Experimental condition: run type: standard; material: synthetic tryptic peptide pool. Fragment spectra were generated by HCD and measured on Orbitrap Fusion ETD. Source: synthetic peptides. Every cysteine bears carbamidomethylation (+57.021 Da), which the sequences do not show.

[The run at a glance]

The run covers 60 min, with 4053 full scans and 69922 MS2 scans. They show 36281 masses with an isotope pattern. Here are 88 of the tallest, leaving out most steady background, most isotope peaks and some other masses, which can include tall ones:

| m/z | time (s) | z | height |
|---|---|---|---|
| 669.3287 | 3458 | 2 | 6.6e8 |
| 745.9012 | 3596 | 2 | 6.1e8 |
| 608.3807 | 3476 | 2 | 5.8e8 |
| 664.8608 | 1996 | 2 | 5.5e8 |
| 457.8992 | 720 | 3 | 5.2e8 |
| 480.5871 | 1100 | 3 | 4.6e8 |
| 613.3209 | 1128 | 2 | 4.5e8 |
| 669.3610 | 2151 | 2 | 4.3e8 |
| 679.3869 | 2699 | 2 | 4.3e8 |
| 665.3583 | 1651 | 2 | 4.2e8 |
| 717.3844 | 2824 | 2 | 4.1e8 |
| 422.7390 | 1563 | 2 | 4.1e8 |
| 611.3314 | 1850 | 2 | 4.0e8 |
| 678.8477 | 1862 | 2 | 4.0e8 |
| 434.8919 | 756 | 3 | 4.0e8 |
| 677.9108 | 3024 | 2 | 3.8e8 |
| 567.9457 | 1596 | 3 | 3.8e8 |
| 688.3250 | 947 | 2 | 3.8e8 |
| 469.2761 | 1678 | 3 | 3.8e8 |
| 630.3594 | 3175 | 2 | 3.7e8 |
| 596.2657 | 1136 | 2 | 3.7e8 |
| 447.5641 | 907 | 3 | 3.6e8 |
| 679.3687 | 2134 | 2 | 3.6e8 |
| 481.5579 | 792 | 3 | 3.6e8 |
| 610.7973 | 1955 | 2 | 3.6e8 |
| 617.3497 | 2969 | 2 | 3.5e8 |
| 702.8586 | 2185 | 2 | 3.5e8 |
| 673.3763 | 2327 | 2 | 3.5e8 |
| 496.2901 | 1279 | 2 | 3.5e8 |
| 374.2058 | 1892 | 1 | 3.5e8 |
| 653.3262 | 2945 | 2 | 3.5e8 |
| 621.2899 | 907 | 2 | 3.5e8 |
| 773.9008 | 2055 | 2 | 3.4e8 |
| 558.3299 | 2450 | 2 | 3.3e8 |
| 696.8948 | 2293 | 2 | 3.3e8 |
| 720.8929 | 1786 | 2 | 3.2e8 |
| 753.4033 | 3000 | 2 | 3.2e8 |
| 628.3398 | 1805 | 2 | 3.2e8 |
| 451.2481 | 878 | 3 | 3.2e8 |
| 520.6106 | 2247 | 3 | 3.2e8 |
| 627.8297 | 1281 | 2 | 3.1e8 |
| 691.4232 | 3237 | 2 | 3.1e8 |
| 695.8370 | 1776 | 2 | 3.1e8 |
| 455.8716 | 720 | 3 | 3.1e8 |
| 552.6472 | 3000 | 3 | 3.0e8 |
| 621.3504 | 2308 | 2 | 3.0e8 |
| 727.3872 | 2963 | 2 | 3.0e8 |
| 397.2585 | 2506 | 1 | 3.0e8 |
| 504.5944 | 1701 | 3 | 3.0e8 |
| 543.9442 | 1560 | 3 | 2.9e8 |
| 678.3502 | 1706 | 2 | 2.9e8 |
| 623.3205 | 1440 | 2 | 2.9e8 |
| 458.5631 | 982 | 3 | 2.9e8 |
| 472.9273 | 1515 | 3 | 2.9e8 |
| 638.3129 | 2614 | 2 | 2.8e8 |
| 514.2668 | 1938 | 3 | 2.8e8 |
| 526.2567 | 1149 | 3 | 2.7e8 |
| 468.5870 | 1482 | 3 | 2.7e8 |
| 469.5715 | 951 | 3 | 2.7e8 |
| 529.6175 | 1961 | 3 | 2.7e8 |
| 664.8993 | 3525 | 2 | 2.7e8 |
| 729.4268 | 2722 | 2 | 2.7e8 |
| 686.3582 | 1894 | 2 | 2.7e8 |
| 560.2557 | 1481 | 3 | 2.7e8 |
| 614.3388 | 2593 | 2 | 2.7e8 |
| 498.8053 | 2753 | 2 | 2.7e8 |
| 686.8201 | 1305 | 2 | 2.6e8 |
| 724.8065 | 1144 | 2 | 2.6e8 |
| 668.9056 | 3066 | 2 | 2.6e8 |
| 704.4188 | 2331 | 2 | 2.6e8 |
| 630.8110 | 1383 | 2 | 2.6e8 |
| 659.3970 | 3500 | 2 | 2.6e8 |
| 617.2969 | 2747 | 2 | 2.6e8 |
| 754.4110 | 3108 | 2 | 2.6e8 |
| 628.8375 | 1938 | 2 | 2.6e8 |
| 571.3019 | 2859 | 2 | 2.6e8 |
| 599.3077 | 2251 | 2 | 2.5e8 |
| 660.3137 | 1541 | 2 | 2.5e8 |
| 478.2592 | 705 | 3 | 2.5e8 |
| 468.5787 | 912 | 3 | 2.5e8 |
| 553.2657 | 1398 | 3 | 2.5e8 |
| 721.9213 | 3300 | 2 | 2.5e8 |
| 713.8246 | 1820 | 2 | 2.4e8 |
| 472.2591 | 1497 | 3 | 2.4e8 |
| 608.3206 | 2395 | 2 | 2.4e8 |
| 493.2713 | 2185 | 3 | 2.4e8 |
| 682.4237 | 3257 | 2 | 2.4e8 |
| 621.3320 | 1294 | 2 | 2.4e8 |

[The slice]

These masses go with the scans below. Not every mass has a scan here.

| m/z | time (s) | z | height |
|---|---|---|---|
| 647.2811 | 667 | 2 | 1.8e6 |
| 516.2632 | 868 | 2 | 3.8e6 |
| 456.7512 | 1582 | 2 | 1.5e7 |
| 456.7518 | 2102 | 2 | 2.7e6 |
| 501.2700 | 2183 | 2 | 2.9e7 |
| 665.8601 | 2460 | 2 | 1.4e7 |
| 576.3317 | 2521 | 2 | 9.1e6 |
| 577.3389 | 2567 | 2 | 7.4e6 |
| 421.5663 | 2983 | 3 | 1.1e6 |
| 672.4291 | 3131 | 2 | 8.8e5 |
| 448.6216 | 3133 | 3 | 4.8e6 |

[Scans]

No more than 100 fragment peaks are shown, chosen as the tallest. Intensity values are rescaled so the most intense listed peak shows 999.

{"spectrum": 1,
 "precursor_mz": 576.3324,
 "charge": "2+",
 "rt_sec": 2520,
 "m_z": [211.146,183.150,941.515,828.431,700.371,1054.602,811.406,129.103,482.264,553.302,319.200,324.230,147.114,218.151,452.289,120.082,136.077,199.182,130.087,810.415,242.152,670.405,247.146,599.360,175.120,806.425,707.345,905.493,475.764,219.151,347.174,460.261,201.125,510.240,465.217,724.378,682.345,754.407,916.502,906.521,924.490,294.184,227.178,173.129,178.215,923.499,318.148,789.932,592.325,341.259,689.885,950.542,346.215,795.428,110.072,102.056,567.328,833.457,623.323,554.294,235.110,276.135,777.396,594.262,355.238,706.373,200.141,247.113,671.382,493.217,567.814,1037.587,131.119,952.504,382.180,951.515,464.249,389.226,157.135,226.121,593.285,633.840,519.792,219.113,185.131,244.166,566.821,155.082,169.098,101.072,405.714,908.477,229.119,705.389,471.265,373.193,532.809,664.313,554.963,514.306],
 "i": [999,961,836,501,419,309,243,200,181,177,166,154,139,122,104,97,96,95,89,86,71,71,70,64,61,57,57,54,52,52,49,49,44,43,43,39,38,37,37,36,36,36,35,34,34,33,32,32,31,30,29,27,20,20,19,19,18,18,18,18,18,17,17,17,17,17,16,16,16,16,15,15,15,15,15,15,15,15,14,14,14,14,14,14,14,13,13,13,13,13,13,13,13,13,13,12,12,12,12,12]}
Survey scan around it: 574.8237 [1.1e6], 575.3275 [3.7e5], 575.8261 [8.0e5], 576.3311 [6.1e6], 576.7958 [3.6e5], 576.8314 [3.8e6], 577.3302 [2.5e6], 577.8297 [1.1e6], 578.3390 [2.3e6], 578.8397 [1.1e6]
Labelled peaks: 147.11 y1 +K, 218.15 y2 +A, 319.20 y3 +T, 482.26 y4 +Y, 553.30 y5 +A, 700.37 y6 +F, 828.43 y7 +Q, 941.52 y8 +L, 471.27 y8^2, 1054.60 y9 +L, 211.15 b2 +PL, 324.23 b3 +L, 452.29 b4 +Q, 599.36 b5 +F, 833.46 b7 +AY, 129.10 y1-18, 130.09 y1-17, 200.14 y2-18, 201.13 y2-17, 464.25 y4-18, 810.42 y7-18, 811.41 y7-17, 405.71 y7-18^2, 923.50 y8-18, 924.49 y8-17, 916.50 b8-18, 183.15 a2, 567.33 prec-18^2, 567.81 prec-17^2, 199.18 int LL-28, 219.11 int FA, 227.18 int LL, 235.11 int AY, 242.15 int LQ, 276.14 int QF, 347.17 int QFA, 355.24 int LLQ, 382.18 int FAY, 389.23 int LQF, 460.26 int LQFA, 510.24 int QFAY, 101.07 immonium Q, 120.08 immonium F, 136.08 immonium Y
Leading candidate: PLLQFAYTAK (high, 99%)

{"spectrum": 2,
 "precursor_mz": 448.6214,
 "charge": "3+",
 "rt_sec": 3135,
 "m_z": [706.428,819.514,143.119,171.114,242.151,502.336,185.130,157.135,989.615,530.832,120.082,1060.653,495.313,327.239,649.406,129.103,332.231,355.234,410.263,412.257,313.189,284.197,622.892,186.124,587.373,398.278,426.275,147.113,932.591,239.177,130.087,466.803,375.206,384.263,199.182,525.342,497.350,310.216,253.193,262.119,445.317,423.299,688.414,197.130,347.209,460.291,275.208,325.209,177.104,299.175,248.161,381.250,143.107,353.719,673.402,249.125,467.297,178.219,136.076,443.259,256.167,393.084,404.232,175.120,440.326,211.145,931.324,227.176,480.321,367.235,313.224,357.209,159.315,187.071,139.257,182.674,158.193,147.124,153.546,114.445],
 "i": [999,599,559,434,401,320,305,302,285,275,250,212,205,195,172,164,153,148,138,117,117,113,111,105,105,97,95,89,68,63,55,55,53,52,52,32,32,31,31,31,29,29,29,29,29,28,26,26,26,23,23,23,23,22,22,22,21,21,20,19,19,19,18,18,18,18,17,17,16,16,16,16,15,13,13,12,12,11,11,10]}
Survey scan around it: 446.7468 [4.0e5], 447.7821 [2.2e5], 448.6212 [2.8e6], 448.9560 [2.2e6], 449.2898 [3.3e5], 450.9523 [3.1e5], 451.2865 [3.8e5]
Labelled peaks: 175.12 y1 +R, 1060.65 y10, 530.83 y10^2, 587.37 y11^2 +L, 171.11 b2 +GL, 284.20 b3 +L, 143.12 a2
Leading candidate: GLLKLLSGASTKR (fairly high, 90%)

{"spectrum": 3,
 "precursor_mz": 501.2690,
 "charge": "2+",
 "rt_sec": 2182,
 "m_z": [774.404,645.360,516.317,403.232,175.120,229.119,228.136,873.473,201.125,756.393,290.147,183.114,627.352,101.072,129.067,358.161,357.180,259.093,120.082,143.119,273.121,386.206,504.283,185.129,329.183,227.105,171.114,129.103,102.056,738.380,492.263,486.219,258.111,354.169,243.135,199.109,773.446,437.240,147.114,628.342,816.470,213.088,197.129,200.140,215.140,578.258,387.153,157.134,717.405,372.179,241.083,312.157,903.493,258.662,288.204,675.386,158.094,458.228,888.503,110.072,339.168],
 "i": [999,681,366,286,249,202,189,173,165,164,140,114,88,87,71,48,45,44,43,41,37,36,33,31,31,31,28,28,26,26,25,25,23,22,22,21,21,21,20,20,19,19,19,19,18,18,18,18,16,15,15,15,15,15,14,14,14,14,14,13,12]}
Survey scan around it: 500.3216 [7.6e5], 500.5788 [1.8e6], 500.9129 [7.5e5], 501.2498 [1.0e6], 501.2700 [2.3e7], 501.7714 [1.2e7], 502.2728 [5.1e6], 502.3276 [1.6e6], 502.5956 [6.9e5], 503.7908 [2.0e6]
Labelled peaks: 175.12 y1 +R, 290.15 y2 +D, 403.23 y3 +L, 516.32 y4 +I, 258.66 y4^2, 645.36 y5 +E, 774.40 y6 +E, 873.47 y7 +V, 437.24 y7^2, 129.07 b2 +GA, 228.14 b3 +V, 357.18 b4 +E, 486.22 b5 +E, 158.09 y1-17, 273.12 y2-17, 386.21 y3-17, 627.35 y5-18, 756.39 y6-18, 339.17 b4-18, 101.07 a2, 200.14 a3, 329.18 a4, 458.23 a5, 492.26 prec-18^2, 143.12 int AV-28, 171.11 int AV, 201.13 int VE-28, 215.14 int EI-28, 229.12 int VE, 241.08 int EE-18, 243.14 int EI, 259.09 int EE, 354.17 int EEI-18, 358.16 int VEE, 372.18 int EEI, 102.06 immonium E
Leading candidate: GAVEEILDR (high, 99%)

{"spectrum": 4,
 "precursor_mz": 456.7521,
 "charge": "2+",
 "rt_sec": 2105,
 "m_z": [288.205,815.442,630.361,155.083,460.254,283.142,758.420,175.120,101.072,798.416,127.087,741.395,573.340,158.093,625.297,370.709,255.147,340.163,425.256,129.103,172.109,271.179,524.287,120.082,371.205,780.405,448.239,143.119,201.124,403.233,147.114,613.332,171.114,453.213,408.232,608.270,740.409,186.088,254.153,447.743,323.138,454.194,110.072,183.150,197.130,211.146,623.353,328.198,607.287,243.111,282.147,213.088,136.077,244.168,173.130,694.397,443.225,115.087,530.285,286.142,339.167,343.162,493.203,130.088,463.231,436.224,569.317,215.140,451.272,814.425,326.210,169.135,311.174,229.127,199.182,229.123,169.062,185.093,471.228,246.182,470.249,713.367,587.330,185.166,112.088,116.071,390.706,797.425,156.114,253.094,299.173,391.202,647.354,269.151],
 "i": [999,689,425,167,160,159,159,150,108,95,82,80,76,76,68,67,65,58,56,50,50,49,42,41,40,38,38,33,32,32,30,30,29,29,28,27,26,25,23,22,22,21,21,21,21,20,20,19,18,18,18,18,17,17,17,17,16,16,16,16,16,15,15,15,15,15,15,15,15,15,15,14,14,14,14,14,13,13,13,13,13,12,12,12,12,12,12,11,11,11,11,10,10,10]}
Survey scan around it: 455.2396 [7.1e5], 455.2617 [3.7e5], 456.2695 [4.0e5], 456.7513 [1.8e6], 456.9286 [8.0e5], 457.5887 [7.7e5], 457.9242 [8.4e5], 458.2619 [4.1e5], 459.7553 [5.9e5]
Labelled peaks: 175.12 y1 +R, 288.21 y2 +L, 403.23 y3 +D, 460.25 y4 +G, 573.34 y5 +L, 630.36 y6 +G, 758.42 y7 +Q, 815.44 y8 +G, 155.08 b2 +PG, 283.14 b3 +Q, 340.16 b4 +G, 625.30 b7 +LGD, 158.09 y1-17, 271.18 y2-17, 443.23 y4-17, 613.33 y6-17, 740.41 y7-18, 741.40 y7-17, 370.71 y7-18^2, 371.21 y7-17^2, 797.43 y8-18, 798.42 y8-17, 323.14 b4-17, 436.22 b5-17, 607.29 b7-18, 608.27 b7-17, 127.09 a2, 255.15 a3, 447.74 prec-18^2, 448.24 prec-17^2, 143.12 int GL-28, 171.11 int GL, 186.09 int GQ, 201.12 int DL-28, 229.12 int DL, 243.11 int GQG, 286.14 int LGD, 299.17 int QGL, 343.16 int GLGD, 101.07 immonium Q, 112.09 immonium R-17
Leading candidate: PGQGLGDLR (high, 99%)

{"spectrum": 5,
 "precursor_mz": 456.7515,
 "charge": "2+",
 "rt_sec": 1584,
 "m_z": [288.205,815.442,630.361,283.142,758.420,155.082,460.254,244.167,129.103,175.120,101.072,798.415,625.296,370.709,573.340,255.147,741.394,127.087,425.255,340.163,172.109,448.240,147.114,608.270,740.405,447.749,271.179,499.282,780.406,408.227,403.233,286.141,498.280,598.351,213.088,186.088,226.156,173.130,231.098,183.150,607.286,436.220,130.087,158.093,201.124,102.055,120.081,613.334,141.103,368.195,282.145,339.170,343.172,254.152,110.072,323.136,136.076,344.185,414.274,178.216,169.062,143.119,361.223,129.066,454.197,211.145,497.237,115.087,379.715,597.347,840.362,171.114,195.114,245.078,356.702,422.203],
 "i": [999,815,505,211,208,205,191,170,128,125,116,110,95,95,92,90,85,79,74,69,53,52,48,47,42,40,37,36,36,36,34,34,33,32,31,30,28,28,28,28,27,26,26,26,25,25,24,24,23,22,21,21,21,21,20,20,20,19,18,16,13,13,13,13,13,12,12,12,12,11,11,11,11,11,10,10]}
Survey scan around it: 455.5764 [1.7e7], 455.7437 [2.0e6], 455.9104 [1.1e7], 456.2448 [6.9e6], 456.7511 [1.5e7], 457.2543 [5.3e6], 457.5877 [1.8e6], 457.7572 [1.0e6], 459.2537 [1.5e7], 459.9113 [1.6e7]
Same precursor as scan 4, but 9 min earlier. Shared peaks include that scan's y1, y2, y3, y4, y5, y6, y7 and y8.
Labelled peaks: 175.12 y1 +R, 288.21 y2 +L, 403.23 y3 +D, 460.25 y4 +G, 573.34 y5 +L, 630.36 y6 +G, 758.42 y7 +Q, 379.72 y7^2, 815.44 y8 +G, 408.23 y8^2, 155.08 b2 +PG, 283.14 b3 +Q, 340.16 b4 +G, 625.30 b7 +LGD, 158.09 y1-17, 271.18 y2-17, 613.33 y6-17, 740.41 y7-18, 741.39 y7-17, 370.71 y7-18^2, 798.42 y8-17, 323.14 b4-17, 436.22 b5-17, 607.29 b7-18, 608.27 b7-17, 127.09 a2, 255.15 a3, 447.75 prec-18^2, 448.24 prec-17^2, 143.12 int GL-28, 171.11 int GL, 186.09 int GQ, 286.14 int LGD, 101.07 immonium Q
Leading candidate: PGQGLGDLR (high, 99%)

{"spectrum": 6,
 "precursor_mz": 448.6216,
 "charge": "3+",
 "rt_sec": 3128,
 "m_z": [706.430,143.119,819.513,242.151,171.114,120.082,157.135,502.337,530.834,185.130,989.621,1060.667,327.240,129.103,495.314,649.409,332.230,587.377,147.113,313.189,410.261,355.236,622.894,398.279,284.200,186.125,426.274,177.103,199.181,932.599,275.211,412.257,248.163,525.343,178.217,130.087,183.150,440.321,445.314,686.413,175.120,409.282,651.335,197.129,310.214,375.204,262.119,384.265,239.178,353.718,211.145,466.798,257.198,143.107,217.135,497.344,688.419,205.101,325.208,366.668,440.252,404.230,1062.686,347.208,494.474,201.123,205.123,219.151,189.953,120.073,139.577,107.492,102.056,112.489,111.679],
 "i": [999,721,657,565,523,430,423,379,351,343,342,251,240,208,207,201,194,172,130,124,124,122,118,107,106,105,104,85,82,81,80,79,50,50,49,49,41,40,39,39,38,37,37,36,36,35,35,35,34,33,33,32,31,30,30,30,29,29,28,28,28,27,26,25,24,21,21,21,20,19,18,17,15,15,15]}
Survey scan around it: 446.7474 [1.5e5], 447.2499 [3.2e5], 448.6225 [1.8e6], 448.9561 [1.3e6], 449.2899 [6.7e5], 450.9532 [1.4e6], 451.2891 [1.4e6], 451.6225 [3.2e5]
The same precursor as scan 2 and at about the same time. The peaks in common include that scan's b2, b3, y1, y10, y10^2 and y11^2.
Labelled peaks: 175.12 y1 +R, 932.60 y9, 466.80 y9^2, 1060.67 y10 +K, 530.83 y10^2, 587.38 y11^2 +L, 171.11 b2 +GL, 284.20 b3 +L, 143.12 a2
Leading candidate: GLLKLLSGASTKR (fairly high, 90%)

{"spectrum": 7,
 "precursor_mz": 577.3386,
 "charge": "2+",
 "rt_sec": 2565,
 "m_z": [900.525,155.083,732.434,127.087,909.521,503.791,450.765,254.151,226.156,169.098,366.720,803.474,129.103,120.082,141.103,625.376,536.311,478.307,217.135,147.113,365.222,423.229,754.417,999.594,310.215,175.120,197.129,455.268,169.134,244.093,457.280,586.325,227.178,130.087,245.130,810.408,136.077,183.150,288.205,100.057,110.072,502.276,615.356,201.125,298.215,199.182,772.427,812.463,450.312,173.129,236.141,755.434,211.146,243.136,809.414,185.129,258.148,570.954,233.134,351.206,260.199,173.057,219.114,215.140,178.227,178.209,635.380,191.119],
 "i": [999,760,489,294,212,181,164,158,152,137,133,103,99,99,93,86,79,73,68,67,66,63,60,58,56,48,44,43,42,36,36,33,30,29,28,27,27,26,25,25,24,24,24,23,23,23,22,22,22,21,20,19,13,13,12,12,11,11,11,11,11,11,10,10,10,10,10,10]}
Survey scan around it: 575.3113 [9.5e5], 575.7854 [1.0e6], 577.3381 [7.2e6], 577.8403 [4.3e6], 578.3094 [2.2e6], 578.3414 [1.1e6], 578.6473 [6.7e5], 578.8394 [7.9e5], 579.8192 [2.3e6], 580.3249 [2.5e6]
Labelled peaks: no ion series assigned
Leading candidate: unassigned

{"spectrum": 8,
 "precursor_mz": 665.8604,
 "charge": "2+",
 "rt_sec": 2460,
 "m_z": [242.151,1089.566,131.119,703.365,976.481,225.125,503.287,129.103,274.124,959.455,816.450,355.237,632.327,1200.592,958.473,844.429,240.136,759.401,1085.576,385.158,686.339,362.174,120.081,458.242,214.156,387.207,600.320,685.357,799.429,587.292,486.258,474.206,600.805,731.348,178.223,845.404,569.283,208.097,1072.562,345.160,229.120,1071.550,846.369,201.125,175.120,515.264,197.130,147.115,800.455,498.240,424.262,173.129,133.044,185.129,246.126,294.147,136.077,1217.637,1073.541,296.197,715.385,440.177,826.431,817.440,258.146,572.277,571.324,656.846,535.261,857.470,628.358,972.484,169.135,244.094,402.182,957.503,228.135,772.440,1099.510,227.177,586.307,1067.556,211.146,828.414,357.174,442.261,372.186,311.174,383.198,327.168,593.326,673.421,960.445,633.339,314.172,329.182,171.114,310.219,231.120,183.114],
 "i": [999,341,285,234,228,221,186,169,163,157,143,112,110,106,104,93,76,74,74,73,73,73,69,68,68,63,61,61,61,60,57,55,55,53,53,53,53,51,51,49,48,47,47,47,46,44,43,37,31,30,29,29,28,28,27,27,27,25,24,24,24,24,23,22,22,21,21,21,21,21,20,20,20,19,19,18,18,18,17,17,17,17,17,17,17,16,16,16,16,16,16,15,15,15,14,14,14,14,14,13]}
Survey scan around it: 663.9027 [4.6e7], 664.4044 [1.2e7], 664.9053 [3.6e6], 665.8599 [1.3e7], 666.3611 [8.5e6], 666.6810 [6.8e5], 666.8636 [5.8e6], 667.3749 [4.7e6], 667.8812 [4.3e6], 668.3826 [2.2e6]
Labelled peaks: 503.29 y4, 632.33 y5 +E, 703.37 y6 +A, 816.45 y7 +L, 976.48 y8 +C, 1089.57 y9 +L, 1217.64 y10 +Q, 242.15 b2 +LQ, 355.24 b3 +L, 515.26 b4 +C, 628.36 b5 +L, 1085.58 b9, 600.32 b10^2 +N, 228.14 y2-18, 229.12 y2-17, 357.17 y3-18, 486.26 y4-17, 685.36 y6-18, 686.34 y6-17, 799.43 y7-17, 958.47 y8-18, 959.46 y8-17, 1071.55 y9-18, 1072.56 y9-17, 1200.59 y10-17, 600.81 y10-17^2, 225.13 b2-17, 498.24 b4-17, 1067.56 b9-18, 214.16 a2, 656.85 prec-18^2, 185.13 int LA, 240.14 int EK-18, 244.09 int EN, 246.13 int LC-28, 258.15 int EK, 274.12 int LC, 311.17 int AEK-18, 314.17 int LAE, 329.18 int AEK, 345.16 int CLA, 372.19 int KEN, 387.21 int LCL, 402.18 int QLC, 442.26 int LAEK, 458.24 int LCLA, 474.21 int CLAE, 133.04 immonium C(cam), 633.34 y5 isotope, 817.44 y7 isotope, 960.45 y8-17 isotope
Leading candidate: LQLCLAEKENL (high, 99%)

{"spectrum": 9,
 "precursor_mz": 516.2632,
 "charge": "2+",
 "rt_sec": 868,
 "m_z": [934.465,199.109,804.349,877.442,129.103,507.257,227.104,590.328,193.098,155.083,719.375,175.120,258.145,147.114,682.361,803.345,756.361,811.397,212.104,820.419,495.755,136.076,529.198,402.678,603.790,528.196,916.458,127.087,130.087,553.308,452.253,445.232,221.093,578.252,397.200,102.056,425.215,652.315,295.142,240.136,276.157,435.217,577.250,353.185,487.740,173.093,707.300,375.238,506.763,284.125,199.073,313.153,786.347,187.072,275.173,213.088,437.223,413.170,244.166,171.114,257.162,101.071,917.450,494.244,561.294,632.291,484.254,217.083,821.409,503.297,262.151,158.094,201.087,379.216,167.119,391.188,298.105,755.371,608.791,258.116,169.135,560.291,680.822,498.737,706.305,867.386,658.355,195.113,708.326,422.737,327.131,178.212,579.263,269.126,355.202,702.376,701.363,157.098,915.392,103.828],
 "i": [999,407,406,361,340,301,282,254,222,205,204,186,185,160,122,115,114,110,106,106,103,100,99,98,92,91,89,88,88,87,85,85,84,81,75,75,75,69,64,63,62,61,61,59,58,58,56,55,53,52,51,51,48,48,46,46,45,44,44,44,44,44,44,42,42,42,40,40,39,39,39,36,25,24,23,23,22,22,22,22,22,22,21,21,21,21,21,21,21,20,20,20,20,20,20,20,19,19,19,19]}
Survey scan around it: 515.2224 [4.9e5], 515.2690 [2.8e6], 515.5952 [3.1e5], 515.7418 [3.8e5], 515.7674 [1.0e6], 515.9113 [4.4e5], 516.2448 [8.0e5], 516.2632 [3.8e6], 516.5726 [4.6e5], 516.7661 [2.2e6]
Labelled peaks: 175.12 y1 +R, 375.24 y3 +SL, 503.30 y4 +Q, 590.33 y5 +S, 719.38 y6 +E, 820.42 y7 +T, 877.44 y8 +G, 934.47 y9 +G, 155.08 b2 +PG, 212.10 b3 +G, 313.15 b4 +T, 158.09 y1-17, 701.36 y6-18, 916.46 y9-18, 295.14 b4-18, 127.09 a2, 507.26 prec-18^2, 101.07 immonium Q, 102.06 immonium E, 821.41 y7 isotope, 917.45 y9-18 isotope
Leading candidate: PGGTESQSLR (high, 99%)

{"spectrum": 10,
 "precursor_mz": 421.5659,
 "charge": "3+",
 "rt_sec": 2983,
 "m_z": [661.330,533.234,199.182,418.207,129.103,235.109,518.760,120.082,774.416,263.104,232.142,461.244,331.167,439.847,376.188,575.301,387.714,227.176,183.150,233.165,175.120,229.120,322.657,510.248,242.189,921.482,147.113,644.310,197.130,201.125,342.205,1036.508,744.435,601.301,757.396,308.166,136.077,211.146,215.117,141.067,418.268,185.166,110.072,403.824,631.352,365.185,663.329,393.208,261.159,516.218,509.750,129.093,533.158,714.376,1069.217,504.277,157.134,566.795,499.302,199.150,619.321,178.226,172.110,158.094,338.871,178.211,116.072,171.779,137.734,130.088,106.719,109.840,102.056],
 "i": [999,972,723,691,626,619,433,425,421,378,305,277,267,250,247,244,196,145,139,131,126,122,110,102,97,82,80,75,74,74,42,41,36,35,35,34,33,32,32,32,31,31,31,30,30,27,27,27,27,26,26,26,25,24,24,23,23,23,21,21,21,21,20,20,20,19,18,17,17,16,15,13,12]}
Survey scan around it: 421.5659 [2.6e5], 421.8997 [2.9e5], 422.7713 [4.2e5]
Labelled peaks: 175.12 y1 +R, 232.14 y2 +G, 418.21 y4 +GE, 533.23 y5 +D, 661.33 y6 +K, 331.17 y6^2, 774.42 y7 +L, 387.71 y7^2, 921.48 y8 +F, 461.24 y8^2, 1036.51 y9 +D, 518.76 y9^2, 575.30 y10^2 +L, 227.18 b2 +LL, 342.21 b3 +D, 158.09 y1-17, 215.12 y2-17, 644.31 y6-17, 322.66 y6-17^2, 757.40 y7-17, 509.75 y9-18^2, 510.25 y9-17^2, 566.80 y10-17^2, 199.18 a2, 201.13 int LD-28, 229.12 int LD, 233.17 int FL-28, 235.11 int DF-28, 242.19 int LK, 261.16 int FL, 263.10 int DF, 376.19 int LDF, 504.28 int DFLK, 102.06 immonium E, 120.08 immonium F
Leading candidate: LLDFLKDGEGR (high, 99%)

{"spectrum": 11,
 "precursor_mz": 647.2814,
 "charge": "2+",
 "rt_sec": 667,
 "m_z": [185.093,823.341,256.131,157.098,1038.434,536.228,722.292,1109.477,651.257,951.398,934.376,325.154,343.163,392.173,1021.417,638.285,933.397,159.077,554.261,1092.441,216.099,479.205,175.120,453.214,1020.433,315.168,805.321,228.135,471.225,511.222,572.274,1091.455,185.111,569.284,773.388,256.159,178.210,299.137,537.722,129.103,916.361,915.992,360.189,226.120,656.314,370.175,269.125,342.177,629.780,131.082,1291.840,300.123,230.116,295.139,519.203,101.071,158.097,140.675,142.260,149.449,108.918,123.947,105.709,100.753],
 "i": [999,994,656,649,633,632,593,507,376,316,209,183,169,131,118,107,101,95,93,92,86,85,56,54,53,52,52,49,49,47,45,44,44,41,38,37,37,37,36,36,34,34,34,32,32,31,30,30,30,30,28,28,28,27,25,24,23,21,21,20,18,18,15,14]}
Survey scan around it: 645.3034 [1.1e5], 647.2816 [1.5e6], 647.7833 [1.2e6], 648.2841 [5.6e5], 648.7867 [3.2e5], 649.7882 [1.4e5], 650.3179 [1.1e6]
Labelled peaks: 175.12 y1 +R, 392.17 y3 +GC, 479.21 y4 +S, 536.23 y5 +G, 651.26 y6 +D, 722.29 y7 +A, 823.34 y8 +T, 951.40 y9 +Q, 1038.43 y10 +S, 1109.48 y11 +A, 185.09 b2 +[Delta:H(2)C(2)]-SA, 256.13 b3 +A, 343.16 b4 +S, 471.23 b5 +Q, 572.27 b6 +T, 519.20 y5-17, 933.40 y9-18, 934.38 y9-17, 1091.46 y11-18, 1092.44 y11-17, 325.15 b4-18, 453.21 b5-18, 554.26 b6-18, 157.10 a2, 228.14 a3, 315.17 a4, 131.08 int AS-28, 159.08 int AS, 216.10 int SQ, 230.12 int QT, 101.07 immonium Q
Leading candidate: [Delta:H(2)C(2)]-SAASQTADGSGCR (medium, 80%)

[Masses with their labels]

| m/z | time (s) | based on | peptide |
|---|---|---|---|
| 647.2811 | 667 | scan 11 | [Delta:H(2)C(2)]-SAASQTADGSGCR (uncertain) |
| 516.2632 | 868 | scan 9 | PGGTESQSLR |
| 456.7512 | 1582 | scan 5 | PGQGLGDLR |
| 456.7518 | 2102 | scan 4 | PGQGLGDLR |
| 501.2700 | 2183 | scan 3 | GAVEEILDR |
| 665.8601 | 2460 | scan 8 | LQLCLAEKENL |
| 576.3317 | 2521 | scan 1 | PLLQFAYTAK |
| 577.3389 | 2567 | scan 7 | no label |
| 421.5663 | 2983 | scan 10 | LLDFLKDGEGR |
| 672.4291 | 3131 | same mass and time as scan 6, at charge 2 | GLLKLLSGASTKR |
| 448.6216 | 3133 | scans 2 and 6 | GLLKLLSGASTKR |